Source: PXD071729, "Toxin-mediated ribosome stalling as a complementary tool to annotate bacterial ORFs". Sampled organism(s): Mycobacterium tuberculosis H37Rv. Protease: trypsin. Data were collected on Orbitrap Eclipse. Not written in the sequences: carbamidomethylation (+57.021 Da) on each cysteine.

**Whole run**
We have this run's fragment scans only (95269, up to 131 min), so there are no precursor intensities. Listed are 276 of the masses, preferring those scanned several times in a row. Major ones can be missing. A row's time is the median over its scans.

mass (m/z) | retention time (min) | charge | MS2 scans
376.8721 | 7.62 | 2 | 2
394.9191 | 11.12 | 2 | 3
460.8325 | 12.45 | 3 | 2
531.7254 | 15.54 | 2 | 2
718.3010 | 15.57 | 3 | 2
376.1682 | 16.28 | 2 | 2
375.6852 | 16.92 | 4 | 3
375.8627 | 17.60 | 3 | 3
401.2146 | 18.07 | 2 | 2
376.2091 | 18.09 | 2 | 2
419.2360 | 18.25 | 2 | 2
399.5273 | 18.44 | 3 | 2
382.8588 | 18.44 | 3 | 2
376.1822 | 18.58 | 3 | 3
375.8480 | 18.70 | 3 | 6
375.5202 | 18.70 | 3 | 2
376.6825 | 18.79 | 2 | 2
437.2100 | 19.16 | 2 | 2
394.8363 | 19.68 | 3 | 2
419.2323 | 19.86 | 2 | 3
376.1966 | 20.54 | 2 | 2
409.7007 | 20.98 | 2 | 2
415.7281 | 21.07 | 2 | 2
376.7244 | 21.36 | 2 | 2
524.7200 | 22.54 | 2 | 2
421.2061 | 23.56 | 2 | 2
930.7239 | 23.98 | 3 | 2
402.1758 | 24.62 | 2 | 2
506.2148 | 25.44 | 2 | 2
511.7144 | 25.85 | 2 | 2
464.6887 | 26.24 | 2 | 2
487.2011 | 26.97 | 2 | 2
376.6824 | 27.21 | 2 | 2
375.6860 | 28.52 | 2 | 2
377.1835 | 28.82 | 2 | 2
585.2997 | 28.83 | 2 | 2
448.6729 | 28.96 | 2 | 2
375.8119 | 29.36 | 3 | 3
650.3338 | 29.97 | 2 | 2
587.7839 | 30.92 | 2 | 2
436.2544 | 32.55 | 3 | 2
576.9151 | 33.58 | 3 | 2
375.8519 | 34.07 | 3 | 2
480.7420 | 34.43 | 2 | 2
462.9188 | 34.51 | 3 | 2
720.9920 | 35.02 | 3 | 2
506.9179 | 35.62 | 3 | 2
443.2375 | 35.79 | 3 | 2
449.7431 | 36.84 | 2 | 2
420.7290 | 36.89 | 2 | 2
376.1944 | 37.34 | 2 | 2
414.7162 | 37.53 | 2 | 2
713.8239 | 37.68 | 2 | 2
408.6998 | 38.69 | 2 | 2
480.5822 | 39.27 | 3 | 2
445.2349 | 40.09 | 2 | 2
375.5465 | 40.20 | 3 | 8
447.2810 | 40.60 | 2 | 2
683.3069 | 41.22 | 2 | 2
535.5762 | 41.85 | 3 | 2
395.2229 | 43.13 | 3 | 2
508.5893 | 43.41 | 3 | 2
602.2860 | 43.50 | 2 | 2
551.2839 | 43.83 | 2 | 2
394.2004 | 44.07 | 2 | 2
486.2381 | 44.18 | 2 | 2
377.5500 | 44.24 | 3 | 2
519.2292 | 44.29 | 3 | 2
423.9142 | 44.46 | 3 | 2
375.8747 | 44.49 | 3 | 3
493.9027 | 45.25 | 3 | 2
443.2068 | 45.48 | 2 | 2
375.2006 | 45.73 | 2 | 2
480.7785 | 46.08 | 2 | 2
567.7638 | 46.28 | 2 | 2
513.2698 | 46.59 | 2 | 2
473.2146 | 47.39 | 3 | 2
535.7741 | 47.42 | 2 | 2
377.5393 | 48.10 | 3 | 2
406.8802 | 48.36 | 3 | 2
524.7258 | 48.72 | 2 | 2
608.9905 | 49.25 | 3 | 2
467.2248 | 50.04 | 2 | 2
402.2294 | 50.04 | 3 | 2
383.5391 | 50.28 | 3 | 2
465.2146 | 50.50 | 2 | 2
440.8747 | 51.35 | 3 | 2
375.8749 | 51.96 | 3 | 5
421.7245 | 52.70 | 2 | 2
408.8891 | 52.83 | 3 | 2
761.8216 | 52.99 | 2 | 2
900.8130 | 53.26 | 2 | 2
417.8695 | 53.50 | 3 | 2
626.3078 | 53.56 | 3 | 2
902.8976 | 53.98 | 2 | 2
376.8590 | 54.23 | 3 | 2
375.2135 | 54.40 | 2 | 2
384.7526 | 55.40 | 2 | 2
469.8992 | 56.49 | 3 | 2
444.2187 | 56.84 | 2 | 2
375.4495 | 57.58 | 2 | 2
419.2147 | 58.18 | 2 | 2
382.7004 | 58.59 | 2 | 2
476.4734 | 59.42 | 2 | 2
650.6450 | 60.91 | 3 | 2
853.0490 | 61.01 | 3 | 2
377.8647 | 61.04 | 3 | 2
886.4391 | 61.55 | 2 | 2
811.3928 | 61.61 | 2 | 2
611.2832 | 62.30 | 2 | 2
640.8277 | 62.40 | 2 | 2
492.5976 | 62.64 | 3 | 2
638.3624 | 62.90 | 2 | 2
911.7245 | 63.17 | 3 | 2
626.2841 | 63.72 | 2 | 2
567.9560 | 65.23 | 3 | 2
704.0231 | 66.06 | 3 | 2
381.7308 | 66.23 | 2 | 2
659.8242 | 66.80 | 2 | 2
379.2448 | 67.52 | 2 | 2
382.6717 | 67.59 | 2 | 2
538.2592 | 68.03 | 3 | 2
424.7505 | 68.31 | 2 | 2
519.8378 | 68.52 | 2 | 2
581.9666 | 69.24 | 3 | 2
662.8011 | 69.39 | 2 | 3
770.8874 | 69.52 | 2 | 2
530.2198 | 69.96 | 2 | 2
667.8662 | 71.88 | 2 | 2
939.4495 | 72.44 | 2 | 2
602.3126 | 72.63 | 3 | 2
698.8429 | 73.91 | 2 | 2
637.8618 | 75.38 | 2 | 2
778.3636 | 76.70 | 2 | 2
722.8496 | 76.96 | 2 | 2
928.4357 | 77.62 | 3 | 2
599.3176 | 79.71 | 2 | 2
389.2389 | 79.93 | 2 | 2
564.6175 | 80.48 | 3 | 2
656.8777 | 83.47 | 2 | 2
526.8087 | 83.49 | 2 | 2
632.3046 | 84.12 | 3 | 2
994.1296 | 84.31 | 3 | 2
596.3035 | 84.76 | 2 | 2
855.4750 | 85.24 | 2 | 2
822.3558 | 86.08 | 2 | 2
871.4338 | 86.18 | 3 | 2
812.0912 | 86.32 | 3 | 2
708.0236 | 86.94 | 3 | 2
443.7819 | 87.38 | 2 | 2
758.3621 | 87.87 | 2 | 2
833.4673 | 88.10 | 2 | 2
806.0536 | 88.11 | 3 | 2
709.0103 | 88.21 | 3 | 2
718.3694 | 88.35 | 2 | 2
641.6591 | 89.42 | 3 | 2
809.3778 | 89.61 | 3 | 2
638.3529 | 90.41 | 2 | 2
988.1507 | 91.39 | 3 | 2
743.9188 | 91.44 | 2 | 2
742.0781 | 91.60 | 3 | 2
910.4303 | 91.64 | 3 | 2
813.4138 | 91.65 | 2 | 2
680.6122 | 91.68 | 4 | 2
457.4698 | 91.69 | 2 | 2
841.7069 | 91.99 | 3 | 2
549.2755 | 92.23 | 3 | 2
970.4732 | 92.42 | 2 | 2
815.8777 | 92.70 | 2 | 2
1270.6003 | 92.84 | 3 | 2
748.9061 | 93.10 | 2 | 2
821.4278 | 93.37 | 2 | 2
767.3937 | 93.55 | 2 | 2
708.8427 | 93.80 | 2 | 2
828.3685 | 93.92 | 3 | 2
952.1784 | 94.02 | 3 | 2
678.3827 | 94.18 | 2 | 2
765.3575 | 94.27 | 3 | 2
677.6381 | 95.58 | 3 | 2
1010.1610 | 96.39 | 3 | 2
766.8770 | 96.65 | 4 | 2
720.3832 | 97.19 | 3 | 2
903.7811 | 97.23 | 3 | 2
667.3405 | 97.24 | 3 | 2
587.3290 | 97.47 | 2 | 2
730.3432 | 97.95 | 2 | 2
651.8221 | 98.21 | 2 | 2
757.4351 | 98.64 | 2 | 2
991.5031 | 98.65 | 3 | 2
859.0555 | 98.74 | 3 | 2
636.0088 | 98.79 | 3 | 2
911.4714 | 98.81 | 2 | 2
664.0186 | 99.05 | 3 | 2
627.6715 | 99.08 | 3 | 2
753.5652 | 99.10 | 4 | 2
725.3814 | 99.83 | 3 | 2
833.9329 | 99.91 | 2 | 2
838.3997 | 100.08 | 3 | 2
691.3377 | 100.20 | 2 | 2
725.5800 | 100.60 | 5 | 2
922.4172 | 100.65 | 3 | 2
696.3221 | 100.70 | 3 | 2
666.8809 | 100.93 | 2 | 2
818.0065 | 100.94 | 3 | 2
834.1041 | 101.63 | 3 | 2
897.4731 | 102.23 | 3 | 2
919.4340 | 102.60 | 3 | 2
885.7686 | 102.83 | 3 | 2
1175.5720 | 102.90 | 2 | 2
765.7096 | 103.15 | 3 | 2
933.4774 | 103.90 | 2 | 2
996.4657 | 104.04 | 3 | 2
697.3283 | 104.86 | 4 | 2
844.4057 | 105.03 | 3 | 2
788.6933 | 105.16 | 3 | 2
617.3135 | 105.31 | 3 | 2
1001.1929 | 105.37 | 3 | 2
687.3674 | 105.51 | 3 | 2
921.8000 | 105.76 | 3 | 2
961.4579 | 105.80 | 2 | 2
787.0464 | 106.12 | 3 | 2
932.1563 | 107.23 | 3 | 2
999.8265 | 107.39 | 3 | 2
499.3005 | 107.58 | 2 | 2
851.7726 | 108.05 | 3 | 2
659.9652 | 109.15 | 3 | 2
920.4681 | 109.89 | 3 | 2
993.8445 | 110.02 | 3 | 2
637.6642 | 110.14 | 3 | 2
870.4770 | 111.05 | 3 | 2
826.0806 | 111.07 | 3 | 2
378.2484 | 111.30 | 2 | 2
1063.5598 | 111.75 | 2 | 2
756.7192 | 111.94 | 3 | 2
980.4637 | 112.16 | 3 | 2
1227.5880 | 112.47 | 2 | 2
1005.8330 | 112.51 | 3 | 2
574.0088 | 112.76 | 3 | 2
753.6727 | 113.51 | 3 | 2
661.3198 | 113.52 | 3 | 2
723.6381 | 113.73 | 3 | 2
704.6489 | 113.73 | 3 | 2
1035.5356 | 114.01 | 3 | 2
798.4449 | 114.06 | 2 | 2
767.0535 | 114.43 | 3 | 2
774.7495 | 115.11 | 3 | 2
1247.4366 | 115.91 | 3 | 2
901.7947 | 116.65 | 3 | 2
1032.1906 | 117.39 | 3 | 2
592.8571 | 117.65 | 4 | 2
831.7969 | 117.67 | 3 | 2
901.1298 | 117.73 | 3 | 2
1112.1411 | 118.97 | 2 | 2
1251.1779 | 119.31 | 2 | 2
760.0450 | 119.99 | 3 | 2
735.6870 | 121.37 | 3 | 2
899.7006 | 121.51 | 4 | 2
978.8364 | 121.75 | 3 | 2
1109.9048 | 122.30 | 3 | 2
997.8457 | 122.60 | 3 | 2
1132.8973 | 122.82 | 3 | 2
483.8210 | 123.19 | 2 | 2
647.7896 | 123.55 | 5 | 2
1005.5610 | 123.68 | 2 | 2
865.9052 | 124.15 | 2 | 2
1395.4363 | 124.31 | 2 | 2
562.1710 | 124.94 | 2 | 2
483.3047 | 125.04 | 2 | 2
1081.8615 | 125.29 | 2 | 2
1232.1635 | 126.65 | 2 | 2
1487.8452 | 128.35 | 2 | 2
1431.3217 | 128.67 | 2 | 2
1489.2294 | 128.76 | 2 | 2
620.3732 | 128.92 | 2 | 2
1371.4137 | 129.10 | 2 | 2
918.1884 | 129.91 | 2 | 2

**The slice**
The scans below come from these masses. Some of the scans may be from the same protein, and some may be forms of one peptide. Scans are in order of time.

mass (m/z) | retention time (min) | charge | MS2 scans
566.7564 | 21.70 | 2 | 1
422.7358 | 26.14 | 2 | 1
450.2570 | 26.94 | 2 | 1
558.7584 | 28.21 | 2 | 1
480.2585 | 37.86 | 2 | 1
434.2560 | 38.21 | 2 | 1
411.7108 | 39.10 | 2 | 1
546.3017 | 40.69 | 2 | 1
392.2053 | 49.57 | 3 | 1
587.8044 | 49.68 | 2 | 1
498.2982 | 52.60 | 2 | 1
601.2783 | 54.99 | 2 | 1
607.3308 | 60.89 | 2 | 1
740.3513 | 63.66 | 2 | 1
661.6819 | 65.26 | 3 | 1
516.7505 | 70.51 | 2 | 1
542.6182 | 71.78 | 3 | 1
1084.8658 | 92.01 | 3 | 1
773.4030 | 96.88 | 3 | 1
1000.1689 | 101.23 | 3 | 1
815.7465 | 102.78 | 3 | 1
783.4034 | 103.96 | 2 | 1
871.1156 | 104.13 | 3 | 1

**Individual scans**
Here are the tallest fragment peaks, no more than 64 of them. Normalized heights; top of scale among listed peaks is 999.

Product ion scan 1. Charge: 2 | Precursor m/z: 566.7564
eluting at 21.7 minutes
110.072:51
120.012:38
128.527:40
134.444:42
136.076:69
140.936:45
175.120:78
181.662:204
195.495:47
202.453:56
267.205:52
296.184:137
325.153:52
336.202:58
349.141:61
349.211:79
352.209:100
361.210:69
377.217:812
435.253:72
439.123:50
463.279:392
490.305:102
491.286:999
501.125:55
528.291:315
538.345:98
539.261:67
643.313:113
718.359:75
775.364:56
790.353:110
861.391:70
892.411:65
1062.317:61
Peak annotations:
528.291: y4
643.313: y5
790.353: y6
175.120: y1
861.391: y7
325.153: b4-H2O
Match: EAAAM[+15.9949]DPQQR
Probability: 99%
From: Phenolphthiocerol/phthiocerol polyketide synthase subunit C (ppsC, P96202) (or a close relative)

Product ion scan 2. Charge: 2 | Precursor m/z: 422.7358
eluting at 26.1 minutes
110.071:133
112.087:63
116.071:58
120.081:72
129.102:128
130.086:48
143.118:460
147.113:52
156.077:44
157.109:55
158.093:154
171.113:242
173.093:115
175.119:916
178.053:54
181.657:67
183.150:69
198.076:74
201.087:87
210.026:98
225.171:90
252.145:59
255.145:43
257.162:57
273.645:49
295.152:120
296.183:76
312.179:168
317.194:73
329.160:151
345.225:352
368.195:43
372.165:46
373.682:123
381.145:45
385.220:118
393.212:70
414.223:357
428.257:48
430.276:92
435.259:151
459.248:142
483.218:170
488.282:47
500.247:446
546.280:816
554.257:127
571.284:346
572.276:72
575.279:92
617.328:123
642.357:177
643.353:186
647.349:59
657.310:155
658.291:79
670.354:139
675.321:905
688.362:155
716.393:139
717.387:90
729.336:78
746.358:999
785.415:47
Peak annotations:
175.119: y1
500.247: b4
414.223: parent-NH3++
345.225: y3
571.284: b5
642.357: a6
483.218: b4-NH3
688.362: y6
158.093: y1-NH3
670.354: b6
554.257: b5-NH3
385.220: b3
575.279: y5
112.087: R-NH3 immonium
257.162: y2-NH3
157.109: y1-H2O
368.195: b3-NH3
Match: RLDDAVR
Probability: 99%
From: Phenolphthiocerol/phthiocerol polyketide synthase subunit C (ppsC, P96202)
Probable second peptide in the scan: VAESFHR, 2+, precursor 423.22. Ions: b2 171.113, y2 312.179, y3 459.248, y4 546.280, y5 675.321, y6 746.358

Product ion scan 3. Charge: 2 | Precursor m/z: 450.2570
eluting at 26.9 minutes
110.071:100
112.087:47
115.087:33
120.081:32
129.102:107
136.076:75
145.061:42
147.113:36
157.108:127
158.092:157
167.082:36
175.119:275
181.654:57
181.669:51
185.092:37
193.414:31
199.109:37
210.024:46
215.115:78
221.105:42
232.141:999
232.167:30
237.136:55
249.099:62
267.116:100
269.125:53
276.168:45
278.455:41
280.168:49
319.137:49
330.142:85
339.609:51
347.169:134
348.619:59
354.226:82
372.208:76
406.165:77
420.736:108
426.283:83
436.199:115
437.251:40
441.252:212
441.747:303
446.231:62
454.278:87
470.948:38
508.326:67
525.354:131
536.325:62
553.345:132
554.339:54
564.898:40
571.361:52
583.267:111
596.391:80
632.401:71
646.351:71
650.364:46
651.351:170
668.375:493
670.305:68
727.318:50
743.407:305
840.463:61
Peak annotations:
232.141: y2
668.375: b6
743.407: y7
441.747: parent-NH3++
175.119: y1
441.252: parent-H2O++
651.351: b6-NH3
158.092: y1-NH3
347.169: y3
553.345: b5
525.354: a5
157.108: y1-H2O
330.142: y3-NH3
215.115: y2-NH3
372.208: y7++
646.351: y6
536.325: b5-NH3
237.136: b2-NH3
112.087: R-NH3 immonium
650.364: b6-H2O
Match: RPVSLDGR
Probability: 99%
From: Uncharacterized protein Rv2227 (Rv2227, P9WLH7)

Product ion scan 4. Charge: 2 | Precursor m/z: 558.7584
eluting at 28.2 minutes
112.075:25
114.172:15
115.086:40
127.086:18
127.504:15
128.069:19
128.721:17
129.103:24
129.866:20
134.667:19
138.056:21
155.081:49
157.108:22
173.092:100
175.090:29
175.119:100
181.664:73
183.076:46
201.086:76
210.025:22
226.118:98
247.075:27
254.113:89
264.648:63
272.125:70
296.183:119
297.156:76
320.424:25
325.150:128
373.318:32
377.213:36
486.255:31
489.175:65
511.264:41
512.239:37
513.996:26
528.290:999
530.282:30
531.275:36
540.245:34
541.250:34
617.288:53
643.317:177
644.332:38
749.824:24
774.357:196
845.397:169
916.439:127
Against scan 1, the neutral mass is about 16.00 Da lighter. Recurring here: scan 1's y1, y4 and y5. Shifted by that mass: scan 1's y6 to 774.357, y7 to 845.397.
Peak annotations:
528.290: y4
774.357: y6
643.317: y5
845.397: y7
325.150: b4-H2O
916.439: y8
175.119: y1
173.092: a2
226.118: PQ internal
254.113: b3-H2O
201.086: b2
272.125: b3
183.076: b2-H2O
511.264: y4-NH3
247.075: MD internal
157.108: y1-H2O
Match: EAAAMDPQQR
Probability: 99%
From: Phenolphthiocerol/phthiocerol polyketide synthase subunit C (ppsC, P96202) (or a close relative)

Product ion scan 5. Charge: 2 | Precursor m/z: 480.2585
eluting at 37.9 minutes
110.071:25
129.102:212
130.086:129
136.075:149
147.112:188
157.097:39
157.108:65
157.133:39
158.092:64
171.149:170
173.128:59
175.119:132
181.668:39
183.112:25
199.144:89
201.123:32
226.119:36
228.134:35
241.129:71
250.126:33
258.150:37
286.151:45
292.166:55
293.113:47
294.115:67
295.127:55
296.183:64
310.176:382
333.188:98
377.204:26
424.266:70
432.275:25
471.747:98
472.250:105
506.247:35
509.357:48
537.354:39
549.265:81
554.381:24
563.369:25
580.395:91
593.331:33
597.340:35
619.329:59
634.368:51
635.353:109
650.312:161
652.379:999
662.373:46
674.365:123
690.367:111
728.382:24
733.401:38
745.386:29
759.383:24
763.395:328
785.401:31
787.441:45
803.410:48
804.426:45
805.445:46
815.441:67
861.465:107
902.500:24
Peak annotations:
175.119: y1
674.365: y6
472.250: parent-NH3++ iso1
471.747: parent-NH3++
157.108: y1-H2O
158.092: y1-NH3
803.410: y7
286.151: b2
597.340: b5
785.401: b7
728.382: b6
Match: REPTLMGR
Probability: 90%
From: Probable transcriptional regulatory protein (Possibly TetR-family) (Rv0144, P96821)
Probable second peptide in the scan: DGVAIETEK, 2+, precursor 481.25. Ions: y1 147.112, y3 377.204, y4 506.247, y5 619.329, y6 690.367

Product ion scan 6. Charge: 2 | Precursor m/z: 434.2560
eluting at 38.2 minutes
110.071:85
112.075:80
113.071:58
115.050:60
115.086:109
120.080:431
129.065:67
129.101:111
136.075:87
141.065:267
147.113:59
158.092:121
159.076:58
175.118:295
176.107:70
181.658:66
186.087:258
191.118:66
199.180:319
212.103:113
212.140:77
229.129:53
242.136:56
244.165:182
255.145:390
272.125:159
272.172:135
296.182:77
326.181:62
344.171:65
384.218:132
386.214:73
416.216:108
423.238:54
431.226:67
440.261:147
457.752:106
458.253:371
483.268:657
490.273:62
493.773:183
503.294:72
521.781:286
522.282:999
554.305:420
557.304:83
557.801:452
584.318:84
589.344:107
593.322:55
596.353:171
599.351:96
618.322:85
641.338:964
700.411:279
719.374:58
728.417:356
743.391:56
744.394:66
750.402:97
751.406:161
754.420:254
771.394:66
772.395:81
Peak annotations:
641.338: y7
255.145: y2-NH3
199.180: a2
175.118: y1
754.420: y8
440.261: y4
272.172: y2
158.092: y1-NH3
584.318: y6
326.181: y3-NH3
423.238: y4-NH3
Match: ILGGSPAPR
Probability: 99%
From: Possible oxidoreductase (Rv3725, O69692)
Probable second peptide in the scan: DGVIPPNR, 2+, precursor 434.24. Ions: b3 272.125, y3 386.214, y4 483.268, y5 596.353

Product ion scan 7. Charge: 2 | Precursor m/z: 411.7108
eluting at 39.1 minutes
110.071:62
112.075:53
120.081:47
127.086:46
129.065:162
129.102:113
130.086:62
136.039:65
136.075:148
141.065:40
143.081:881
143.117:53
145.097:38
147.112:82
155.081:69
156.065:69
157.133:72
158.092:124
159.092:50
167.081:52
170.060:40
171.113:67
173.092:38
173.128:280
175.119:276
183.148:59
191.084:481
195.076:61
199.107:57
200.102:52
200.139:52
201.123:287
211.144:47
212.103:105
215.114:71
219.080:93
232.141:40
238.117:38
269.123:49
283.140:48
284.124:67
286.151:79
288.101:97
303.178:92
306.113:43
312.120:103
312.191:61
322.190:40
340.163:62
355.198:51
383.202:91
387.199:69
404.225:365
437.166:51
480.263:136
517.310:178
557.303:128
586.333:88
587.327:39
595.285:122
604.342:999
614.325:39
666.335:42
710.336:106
Peak annotations:
604.342: y6
191.084: a2
404.225: y4
201.123: SL internal
173.128: SL-CO internal
175.119: y1
517.310: y5
129.065: AG internal
158.092: y1-NH3
288.101: b3-H2O
219.080: b2
303.178: y3
586.333: y6-H2O
286.151: y3-NH3
215.114: y2-NH3
155.081: TA-H2O internal
387.199: y4-NH3
306.113: b3
232.141: y2
145.097: TA-CO internal
173.092: TA internal
Match: SMSLTAGR
Probability: 99%
From: Probable transcriptional regulatory protein (Possibly TetR-family) (Rv0144, P96821)

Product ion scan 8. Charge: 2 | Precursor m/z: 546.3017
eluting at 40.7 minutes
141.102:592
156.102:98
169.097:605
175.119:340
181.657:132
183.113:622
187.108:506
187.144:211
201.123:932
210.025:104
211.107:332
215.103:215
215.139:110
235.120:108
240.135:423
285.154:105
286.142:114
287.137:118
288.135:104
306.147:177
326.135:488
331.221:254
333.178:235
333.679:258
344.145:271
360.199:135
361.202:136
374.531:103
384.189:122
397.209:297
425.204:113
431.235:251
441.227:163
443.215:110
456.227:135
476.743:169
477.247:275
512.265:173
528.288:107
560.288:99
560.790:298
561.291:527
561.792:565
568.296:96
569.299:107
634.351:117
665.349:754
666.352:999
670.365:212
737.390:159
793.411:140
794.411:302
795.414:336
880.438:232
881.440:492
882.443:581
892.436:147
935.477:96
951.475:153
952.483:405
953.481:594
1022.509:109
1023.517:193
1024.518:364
Peak annotations:
175.119: y1
331.221: y2
670.365: y6-NH3
306.147: b3
528.288: y4-NH3
288.135: b3-H2O
Match: FGTVAAVDRR
Probability: 40%
Also possible: another sequence or form 60%
From: Phenolphthiocerol/phthiocerol polyketide synthase subunit C (ppsC, P96202), if the peptide is right
Probable second peptide in the scan: EVDVAPAASGAPHAAGGR, 3+, precursor 544.94. Ions: b3 344.145, y4 360.199, y5 431.235, b4 443.215, y6 568.296, y7 665.349, y9 793.411, y10 880.438, y11 951.475, y12 1022.509

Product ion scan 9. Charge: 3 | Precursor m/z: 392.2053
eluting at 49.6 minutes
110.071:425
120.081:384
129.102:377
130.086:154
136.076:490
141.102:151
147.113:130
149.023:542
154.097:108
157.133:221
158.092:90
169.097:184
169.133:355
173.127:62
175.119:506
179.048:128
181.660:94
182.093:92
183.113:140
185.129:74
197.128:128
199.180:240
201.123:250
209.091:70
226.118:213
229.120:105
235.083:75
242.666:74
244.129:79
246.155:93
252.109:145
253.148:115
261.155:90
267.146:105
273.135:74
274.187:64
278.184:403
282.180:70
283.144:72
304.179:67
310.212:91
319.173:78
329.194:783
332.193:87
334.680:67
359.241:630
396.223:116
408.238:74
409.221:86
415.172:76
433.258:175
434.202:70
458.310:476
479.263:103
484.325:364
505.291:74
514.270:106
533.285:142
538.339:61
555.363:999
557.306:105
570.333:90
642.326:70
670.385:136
Peak annotations:
136.076: Y immonium
110.071: H immonium
120.081: F immonium
129.102: y1-H2O
169.097: b2
130.086: y1-NH3
141.102: a2
533.285: b5
147.113: y1
396.223: b4
267.146: b5++
479.263: y4
261.155: y2
332.193: y3
244.129: y2-NH3
415.172: NHY internal
505.291: a5
282.180: b3
642.326: y5
Match: PAINHYFANK
Probability: 98%
From: Probable transcriptional regulatory protein (Possibly TetR-family) (Rv0144, P96821)

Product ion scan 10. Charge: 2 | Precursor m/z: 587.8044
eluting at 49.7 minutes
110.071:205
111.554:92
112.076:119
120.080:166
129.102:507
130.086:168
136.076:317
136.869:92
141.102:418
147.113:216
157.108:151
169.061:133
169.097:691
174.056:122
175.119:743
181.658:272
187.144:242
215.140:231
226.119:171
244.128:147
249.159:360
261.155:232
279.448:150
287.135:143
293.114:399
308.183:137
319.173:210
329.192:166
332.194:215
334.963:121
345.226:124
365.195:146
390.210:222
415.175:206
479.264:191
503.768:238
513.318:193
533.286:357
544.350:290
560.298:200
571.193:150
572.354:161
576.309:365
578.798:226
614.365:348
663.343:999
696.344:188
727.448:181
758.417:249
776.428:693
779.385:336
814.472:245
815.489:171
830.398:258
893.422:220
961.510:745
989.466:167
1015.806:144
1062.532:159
The same neutral mass as scan 9, at another charge and at about the same time. Recurring here: scan 9's b2, b5, y1, y2, y3 and y4.
Peak annotations:
169.097: b2
129.102: y1-H2O
141.102: a2
533.286: b5
779.385: y6
136.076: Y immonium
503.768: y8++
261.155: y2
578.798: parent-H2O++
893.422: y7
147.113: y1
332.194: y3
415.175: NHY internal
110.071: H immonium
479.264: y4
696.344: b6
130.086: y1-NH3
989.466: y8-NH3
120.080: F immonium
244.128: y2-NH3
365.195: INH internal
Match: PAINHYFANK
Probability: 99%
From: Probable transcriptional regulatory protein (Possibly TetR-family) (Rv0144, P96821)

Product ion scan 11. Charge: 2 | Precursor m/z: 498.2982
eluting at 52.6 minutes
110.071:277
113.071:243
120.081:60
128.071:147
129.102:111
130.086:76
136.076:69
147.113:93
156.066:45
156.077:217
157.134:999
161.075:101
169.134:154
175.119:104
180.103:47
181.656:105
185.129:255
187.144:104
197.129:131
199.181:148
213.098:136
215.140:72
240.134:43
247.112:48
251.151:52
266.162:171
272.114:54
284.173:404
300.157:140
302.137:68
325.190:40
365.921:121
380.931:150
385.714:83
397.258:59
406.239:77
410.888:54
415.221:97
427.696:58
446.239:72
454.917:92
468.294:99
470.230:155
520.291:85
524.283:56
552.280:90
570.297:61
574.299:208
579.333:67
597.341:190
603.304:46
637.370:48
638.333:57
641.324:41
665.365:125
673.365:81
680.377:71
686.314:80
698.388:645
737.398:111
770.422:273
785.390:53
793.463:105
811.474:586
Peak annotations:
157.134: a2
698.388: y6
811.474: y7
284.173: y2
110.071: H immonium
185.129: b2
597.341: y5
266.162: y2-H2O
197.129: IT-H2O internal
129.102: y1-H2O
793.463: y7-H2O
187.144: IT-CO internal
468.294: y4
415.221: ITEA internal
147.113: y1
406.239: y7++
130.086: y1-NH3
215.140: IT internal
680.377: y6-H2O
302.137: TEA internal
579.333: y5-H2O
397.258: y3
251.151: LH internal
Match: AIITEALHK
Probability: 99%
From: Phenolphthiocerol/phthiocerol polyketide synthase subunit C (ppsC, P96202)

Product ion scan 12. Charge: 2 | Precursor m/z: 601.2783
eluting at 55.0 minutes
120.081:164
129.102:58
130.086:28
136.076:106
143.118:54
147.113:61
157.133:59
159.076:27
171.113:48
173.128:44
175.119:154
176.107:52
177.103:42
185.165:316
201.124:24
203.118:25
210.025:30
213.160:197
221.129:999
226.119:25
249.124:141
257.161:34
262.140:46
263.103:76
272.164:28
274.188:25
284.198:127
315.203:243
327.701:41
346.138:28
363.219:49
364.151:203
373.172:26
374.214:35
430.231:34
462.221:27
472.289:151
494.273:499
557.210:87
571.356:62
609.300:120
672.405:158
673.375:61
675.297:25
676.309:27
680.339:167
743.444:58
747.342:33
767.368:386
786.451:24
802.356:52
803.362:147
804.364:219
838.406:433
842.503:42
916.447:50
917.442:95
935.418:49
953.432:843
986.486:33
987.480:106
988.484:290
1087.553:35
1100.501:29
Peak annotations:
221.129: a2
953.432: y9
494.273: y4
838.406: y8
767.368: y7
364.151: b3
680.339: y6
120.081: F immonium
175.119: y1
249.124: b2
609.300: y5
136.076: Y immonium
263.103: FD internal
935.418: y9-H2O
257.161: y2-NH3
1100.501: y10
346.138: b3-H2O
159.076: AS internal
274.188: y2
Match: TFDASADGYVR
Probability: 99%
From: Phenolphthiocerol/phthiocerol polyketide synthase subunit C (ppsC, P96202)
Probable second peptide in the scan: IVALGAEDDPAK, 2+, precursor 599.82. Ions: y1 147.113, b2 213.160, b3 284.198, y3 315.203, y4 430.231, y8 802.356, y10 986.486

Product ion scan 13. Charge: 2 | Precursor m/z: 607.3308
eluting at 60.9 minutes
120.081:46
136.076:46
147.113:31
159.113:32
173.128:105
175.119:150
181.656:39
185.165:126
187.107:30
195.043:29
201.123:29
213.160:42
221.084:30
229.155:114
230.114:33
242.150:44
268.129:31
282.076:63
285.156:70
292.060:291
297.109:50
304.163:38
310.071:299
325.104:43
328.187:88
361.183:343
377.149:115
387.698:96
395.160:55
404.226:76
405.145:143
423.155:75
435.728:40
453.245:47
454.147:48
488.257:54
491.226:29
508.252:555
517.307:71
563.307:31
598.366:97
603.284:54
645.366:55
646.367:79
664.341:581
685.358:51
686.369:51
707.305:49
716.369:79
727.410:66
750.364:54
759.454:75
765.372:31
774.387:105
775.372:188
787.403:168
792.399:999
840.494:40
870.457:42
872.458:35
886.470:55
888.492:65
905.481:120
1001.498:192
Peak annotations:
1001.498: y10
787.403: y8
175.119: y1
185.165: a2
328.187: b3
716.369: y7
886.470: y9
488.257: y5
603.284: y6
213.160: b2
Match: LVDVALDNGAAR
Probability: 90%
From: Probable conserved membrane protein (Rv2609c, I6YDV4)

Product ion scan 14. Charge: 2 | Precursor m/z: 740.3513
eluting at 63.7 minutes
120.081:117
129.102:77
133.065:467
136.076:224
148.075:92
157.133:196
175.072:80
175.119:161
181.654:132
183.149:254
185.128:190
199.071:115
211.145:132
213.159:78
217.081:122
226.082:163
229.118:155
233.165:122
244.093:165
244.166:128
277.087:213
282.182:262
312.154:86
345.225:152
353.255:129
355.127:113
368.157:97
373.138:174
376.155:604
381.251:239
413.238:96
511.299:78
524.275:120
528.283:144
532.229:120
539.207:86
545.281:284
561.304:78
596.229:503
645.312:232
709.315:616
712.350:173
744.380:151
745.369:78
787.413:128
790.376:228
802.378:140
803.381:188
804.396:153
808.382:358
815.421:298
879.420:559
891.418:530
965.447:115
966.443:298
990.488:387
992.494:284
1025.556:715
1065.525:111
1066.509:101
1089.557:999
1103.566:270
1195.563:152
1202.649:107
Peak annotations:
1089.557: y10
1025.556: y10-CH4SO
709.315: y6
879.420: y8
596.229: y5
808.382: y7
815.421: y8-CH4SO
545.281: y10++
992.494: y9
282.182: PIA internal
381.251: PIAV internal
645.312: y6-CH4SO
373.138: b4-H2O
244.093: b3-H2O
175.119: y1
744.380: y7-CH4SO
532.229: y5-CH4SO
539.207: y4
175.072: b2
Match: SSSEPIAVIGM[+15.9949]GCR
Probability: 99%
From: Phenolphthiocerol/phthiocerol polyketide synthase subunit C (ppsC, P96202)

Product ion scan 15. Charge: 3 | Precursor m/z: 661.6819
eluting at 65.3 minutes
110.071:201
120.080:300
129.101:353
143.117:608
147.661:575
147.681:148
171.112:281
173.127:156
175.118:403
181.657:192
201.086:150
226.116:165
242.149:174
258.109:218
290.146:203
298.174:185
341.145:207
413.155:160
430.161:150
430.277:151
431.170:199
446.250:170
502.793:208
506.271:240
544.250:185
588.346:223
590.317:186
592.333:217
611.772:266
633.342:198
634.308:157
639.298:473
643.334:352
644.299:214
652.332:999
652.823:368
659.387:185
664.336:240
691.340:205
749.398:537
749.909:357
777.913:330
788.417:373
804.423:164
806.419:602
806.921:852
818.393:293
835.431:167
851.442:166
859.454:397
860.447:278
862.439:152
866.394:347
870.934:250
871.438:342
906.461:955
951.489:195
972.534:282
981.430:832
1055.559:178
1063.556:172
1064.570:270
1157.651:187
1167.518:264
Peak annotations:
906.461: y20++
806.921: y18++ iso1
143.117: a2
806.419: y18++
749.398: y16++
639.298: b8
175.118: y1
859.454: y9
788.417: y8
871.438: y19++ iso1
777.913: y17++
972.534: y10
171.112: b2
870.934: y19++
588.346: y6
258.109: AEG internal
341.145: EGGP internal
1157.651: y12
659.387: y7
242.149: b3
226.116: PGA internal
862.439: y19-NH3++
430.277: y4
Match: AVAEGGPGADGKLAEASAAIAR as its M+1 isotope
Probability: 99%
From: Copper-sensing transcriptional repressor RicR (ricR, O07434)

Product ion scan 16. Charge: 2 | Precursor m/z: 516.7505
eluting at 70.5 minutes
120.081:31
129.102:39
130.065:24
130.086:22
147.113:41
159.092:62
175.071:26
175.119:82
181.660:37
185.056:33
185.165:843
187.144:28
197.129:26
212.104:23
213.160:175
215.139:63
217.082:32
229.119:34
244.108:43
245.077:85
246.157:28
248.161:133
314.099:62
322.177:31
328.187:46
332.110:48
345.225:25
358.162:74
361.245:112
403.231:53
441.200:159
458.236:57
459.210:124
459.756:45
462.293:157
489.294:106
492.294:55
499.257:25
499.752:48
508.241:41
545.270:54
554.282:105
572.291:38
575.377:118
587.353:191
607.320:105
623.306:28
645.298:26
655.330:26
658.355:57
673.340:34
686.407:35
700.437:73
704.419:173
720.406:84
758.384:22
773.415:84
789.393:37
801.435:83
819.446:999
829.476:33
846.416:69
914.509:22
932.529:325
Peak annotations:
175.119: y1
846.416: y8
159.092: W immonium
658.355: y6
458.236: y4
545.270: y5
244.108: b2
508.241: parent-NH3++
789.393: y7
Match: WGMLSPEGR
Probability: 90%
From: Phenolphthiocerol/phthiocerol polyketide synthase subunit C (ppsC, P96202)
Probable second peptide in the scan: VLDELTLTK, 2+, precursor 516.30. Ions: y1 147.113, b2 213.160, y2 248.161, b3 328.187, y3 361.245, y4 462.293, y5 575.377, y6 704.419, y7 819.446, y8 932.529

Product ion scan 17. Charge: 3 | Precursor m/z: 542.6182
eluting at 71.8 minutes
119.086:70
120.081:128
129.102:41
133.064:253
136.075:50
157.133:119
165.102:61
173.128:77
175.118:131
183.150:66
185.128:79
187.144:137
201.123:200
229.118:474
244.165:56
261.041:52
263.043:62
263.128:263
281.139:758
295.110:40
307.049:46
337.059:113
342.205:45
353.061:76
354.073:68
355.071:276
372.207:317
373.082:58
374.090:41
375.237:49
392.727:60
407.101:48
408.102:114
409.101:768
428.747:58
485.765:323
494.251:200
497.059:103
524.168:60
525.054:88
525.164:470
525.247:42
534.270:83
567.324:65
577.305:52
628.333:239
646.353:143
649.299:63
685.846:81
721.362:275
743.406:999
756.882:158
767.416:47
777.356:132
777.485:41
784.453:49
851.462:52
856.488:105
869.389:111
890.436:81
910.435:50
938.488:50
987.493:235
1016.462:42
Peak annotations:
485.765: y8++
721.362: y13++
628.333: y11++
756.882: y14++
175.118: y1
157.133: a2
534.270: y9-H2O++
685.846: y12++
185.128: b2
392.727: y7++
784.453: y7
767.416: y7-NH3
Match: IAADGIDWPTTGRPR
Probability: 99%
From: Phenolphthiocerol/phthiocerol polyketide synthase subunit C (ppsC, P96202)
Probable second peptide in the scan: VEIPGVDTVR, 2+, precursor 542.80. Ions: b2 229.118, b3 342.205, y3 375.237, y6 646.353, y7 743.406, y8 856.488

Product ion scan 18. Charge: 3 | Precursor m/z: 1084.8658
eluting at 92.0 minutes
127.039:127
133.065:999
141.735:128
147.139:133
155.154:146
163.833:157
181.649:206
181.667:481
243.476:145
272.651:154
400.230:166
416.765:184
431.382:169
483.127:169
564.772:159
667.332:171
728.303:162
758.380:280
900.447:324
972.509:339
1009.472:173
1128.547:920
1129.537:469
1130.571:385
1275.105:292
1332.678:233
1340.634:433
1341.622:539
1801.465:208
Peak annotations:
1128.547: y11
1340.634: y13
900.447: y9
758.380: y7
400.230: y3
564.772: y11++
Match: AGVSSFGVSGTNAHVVIEQAPDPMAAAGTEPQR as its M+1 isotope
Probability: 60%
Also possible: another sequence or form 40%
From: Phenolphthiocerol/phthiocerol polyketide synthase subunit C (ppsC, P96202), if the peptide is right

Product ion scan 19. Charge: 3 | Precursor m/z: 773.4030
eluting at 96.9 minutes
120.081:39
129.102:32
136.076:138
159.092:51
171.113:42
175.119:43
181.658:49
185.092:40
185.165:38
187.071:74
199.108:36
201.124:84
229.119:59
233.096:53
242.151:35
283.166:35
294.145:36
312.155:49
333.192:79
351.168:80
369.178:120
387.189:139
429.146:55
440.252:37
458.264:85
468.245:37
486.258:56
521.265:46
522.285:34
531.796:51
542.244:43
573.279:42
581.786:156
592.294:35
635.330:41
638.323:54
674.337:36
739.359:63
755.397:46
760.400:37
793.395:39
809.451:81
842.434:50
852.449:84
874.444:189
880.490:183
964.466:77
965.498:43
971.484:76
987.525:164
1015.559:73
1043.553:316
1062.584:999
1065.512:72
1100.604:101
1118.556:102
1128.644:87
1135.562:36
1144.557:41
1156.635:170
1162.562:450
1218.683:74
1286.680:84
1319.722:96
Peak annotations:
1162.562: y12
1043.553: b9
880.490: b8
1156.635: b10
581.786: y12++
136.076: Y immonium
1128.644: a10
809.451: b7
964.466: y10
1015.559: a9
1065.512: y11
638.323: y13++
842.434: b16++
312.155: PVD internal
175.119: y1
573.279: y12-NH3++
635.330: y6
1144.557: y12-H2O
793.395: y8
120.081: F immonium
522.285: b9++
Match: LRPVDLDAYIPTGNSANFAAGR
Probability: 90%
From: Phenolphthiocerol/phthiocerol polyketide synthase subunit C (ppsC, P96202)
Probable second peptide in the scan: EMGELLNENAIWK, 2+, precursor 773.88. Ions: y2 333.192, y6 760.400, y7 874.444, y8 987.525, y9 1100.604, y11 1286.680

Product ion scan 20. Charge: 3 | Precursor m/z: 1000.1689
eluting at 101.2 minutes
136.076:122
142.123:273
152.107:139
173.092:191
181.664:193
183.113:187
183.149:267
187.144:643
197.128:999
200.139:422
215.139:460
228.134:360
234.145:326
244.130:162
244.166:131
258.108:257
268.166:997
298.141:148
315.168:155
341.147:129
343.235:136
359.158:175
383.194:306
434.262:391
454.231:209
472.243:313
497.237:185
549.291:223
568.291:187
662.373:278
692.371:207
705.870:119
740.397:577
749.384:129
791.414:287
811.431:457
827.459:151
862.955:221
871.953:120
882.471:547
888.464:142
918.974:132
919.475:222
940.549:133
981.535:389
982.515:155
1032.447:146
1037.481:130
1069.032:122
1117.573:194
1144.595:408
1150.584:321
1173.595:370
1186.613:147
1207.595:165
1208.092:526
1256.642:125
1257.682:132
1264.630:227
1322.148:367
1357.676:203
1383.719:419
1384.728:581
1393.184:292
Peak annotations:
197.128: b2-H2O
268.166: b3-H2O
187.144: a2
1384.728: y13 iso1
215.139: b2
1383.719: y13
434.262: y4
1173.595: y11
234.145: y2
472.243: b5
383.194: PLGD internal
791.414: y7
662.373: y6
258.108: AAD internal
549.291: y5
919.475: y18++ iso1
454.231: b5-H2O
692.371: y13++
359.158: TAAD internal
1207.595: y23++
244.130: TAA internal
918.974: y18++
136.076: Y immonium
Match: LTAADIDYVEAHGTGTPLGDPIELDSLSK
Probability: 90%
From: Phenolphthiocerol/phthiocerol polyketide synthase subunit C (ppsC, P96202)

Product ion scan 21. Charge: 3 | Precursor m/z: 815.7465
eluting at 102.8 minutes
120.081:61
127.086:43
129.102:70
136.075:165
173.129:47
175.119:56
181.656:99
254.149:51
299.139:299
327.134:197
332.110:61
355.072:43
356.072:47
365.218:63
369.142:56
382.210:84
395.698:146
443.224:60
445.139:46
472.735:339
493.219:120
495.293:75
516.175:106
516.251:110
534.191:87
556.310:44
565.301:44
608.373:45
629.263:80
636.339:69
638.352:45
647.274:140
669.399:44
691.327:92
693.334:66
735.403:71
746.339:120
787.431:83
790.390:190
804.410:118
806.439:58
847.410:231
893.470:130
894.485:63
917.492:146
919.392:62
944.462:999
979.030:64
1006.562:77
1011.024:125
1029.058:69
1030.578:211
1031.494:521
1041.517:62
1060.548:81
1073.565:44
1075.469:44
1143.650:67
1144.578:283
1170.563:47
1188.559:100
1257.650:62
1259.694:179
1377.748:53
Peak annotations:
944.462: y9
1031.494: y10
472.735: y9++
1144.578: y11
847.410: y8
790.390: y7
395.698: y7++
647.274: b6
493.219: y4
746.339: b7
516.251: y10++
516.175: b5-H2O
1188.559: b12
534.191: b5
629.263: b6-H2O
693.334: y6
332.110: b3
175.119: y1
445.139: b4-H2O
1075.469: b11
Match: ESDMALVGGTNLLLSPGPSIACSR
Probability: 90%
From: Phenolphthiocerol/phthiocerol polyketide synthase subunit C (ppsC, P96202)
Probable second peptide in the scan: YYVSM[+15.9949]NVADKPGVLSAVAAEFAK, 3+, precursor 816.08. Ions: b2 327.134, y3 365.218, y5 565.301, y6 636.339, y7 735.403, y8 806.439, y9 893.470, y10 1006.562, y13 1259.694

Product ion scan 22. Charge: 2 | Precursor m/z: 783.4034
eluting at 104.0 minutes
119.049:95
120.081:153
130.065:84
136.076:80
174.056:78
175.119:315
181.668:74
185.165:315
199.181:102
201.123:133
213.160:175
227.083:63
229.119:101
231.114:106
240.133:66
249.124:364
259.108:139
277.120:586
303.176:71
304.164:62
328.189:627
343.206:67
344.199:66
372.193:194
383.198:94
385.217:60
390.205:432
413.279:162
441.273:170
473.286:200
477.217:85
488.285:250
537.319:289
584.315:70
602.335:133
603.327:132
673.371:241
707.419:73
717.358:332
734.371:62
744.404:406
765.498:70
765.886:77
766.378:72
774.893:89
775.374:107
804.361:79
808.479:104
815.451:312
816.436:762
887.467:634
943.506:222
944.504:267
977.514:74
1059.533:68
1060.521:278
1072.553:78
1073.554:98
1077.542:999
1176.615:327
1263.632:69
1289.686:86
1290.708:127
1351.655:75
Peak annotations:
1077.542: y9
816.436: y7
887.467: y8
277.120: b2
390.205: b3
249.124: a2
717.358: y6
1176.615: y10
175.119: y1
185.165: LV-CO internal
1060.521: b9-H2O
488.285: y4
372.193: b3-H2O
213.160: LV internal
120.081: F immonium
259.108: b2-H2O
774.893: parent-NH3++
1289.686: y11
1059.533: y9-H2O
304.164: y2
Match: EFLVW[+3.9949]AVNDAIER
Probability: 90%
From: Probable transcriptional regulatory protein (Possibly TetR-family) (Rv0144, P96821)

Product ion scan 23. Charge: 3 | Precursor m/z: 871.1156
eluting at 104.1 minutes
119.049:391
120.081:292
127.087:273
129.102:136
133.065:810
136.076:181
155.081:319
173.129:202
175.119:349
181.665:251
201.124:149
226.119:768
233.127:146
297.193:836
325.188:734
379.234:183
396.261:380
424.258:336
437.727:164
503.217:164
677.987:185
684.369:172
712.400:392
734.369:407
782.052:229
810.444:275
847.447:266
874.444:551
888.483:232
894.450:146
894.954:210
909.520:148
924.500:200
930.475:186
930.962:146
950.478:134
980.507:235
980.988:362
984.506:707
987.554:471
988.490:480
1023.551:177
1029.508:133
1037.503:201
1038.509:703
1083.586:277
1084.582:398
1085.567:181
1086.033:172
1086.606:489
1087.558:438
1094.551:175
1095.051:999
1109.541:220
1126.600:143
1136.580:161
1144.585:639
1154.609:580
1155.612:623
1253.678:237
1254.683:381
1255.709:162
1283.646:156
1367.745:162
Peak annotations:
297.193: a4
226.119: b3
325.188: b4
984.506: y8
1155.612: y10 iso1
1154.609: y10
734.369: y6
396.261: a5
175.119: y1
424.258: b5
155.081: b2
1083.586: y9
127.087: a2
847.447: y7
1253.678: y11
980.507: y18++
894.954: y16++ iso1
930.475: b19-H2O++
1094.551: y20++
1086.033: y20-NH3++
894.450: y16++
1029.508: y19-NH3++
Match: GPAVVIDTACSSSLVAVHLACQSLR
Probability: 99%
From: Phenolphthiocerol/phthiocerol polyketide synthase subunit C (ppsC, P96202)

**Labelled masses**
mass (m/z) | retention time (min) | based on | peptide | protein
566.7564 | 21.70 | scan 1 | EAAAM[+15.9949]DPQQR | ppsC (or a close relative)
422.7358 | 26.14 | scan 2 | RLDDAVR | ppsC
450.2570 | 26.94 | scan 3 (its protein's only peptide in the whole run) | RPVSLDGR | Rv2227 (rests on one peptide)
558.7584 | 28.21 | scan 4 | EAAAMDPQQR | ppsC (or a close relative)
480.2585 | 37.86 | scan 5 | REPTLMGR | Probable transcriptional regulatory protein (Possibly TetR-family) (P96821)
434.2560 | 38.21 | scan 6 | ILGGSPAPR | Possible oxidoreductase (O69692)
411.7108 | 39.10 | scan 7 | SMSLTAGR | Probable transcriptional regulatory protein (Possibly TetR-family) (P96821)
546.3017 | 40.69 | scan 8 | FGTVAAVDRR (only a guess) | ppsC, if the peptide is right
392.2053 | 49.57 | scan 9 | PAINHYFANK | Probable transcriptional regulatory protein (Possibly TetR-family) (P96821)
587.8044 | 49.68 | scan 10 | PAINHYFANK | Probable transcriptional regulatory protein (Possibly TetR-family) (P96821)
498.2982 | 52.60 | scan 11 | AIITEALHK | ppsC
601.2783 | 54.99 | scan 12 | TFDASADGYVR | ppsC
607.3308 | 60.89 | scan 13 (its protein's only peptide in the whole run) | LVDVALDNGAAR | Probable conserved membrane protein (I6YDV4) (rests on one peptide)
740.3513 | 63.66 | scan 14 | SSSEPIAVIGM[+15.9949]GCR | ppsC
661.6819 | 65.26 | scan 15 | AVAEGGPGADGKLAEASAAIAR as its M+1 isotope | ricR
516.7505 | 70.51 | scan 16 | WGMLSPEGR | ppsC
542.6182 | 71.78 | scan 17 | IAADGIDWPTTGRPR | ppsC
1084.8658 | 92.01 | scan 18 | AGVSSFGVSGTNAHVVIEQAPDPMAAAGTEPQR as its M+1 isotope (uncertain) | ppsC, if the peptide is right
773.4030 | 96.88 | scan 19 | LRPVDLDAYIPTGNSANFAAGR | ppsC
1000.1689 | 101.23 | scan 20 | LTAADIDYVEAHGTGTPLGDPIELDSLSK | ppsC
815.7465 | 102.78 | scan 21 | ESDMALVGGTNLLLSPGPSIACSR | ppsC
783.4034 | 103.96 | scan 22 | EFLVW[+3.9949]AVNDAIER | Probable transcriptional regulatory protein (Possibly TetR-family) (P96821)
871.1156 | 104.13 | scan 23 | GPAVVIDTACSSSLVAVHLACQSLR | ppsC

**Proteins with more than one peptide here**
- Scans 1, 2, 4, 11, 12, 14, 16, 17, 19, 20, 21 and 23: 11 peptides of Phenolphthiocerol/phthiocerol polyketide synthase subunit C (ppsC, P96202). These scans cover residues 10-18, 32-45, 118-127, 171-192, 201-225, 228-260, 263-273, 284-290, 334-362 and 428-442 of its 2188 residues. 1 of the peptides could also come from a close relative. Scans 8 and 18 may belong here too.
- Scans 5, 7, 9, 10 and 22: 4 peptides of Probable transcriptional regulatory protein (Possibly TetR-family) (Rv0144, P96821). These scans cover residues 69-76, 123-132, 157-164 and 212-224 of its 280 residues.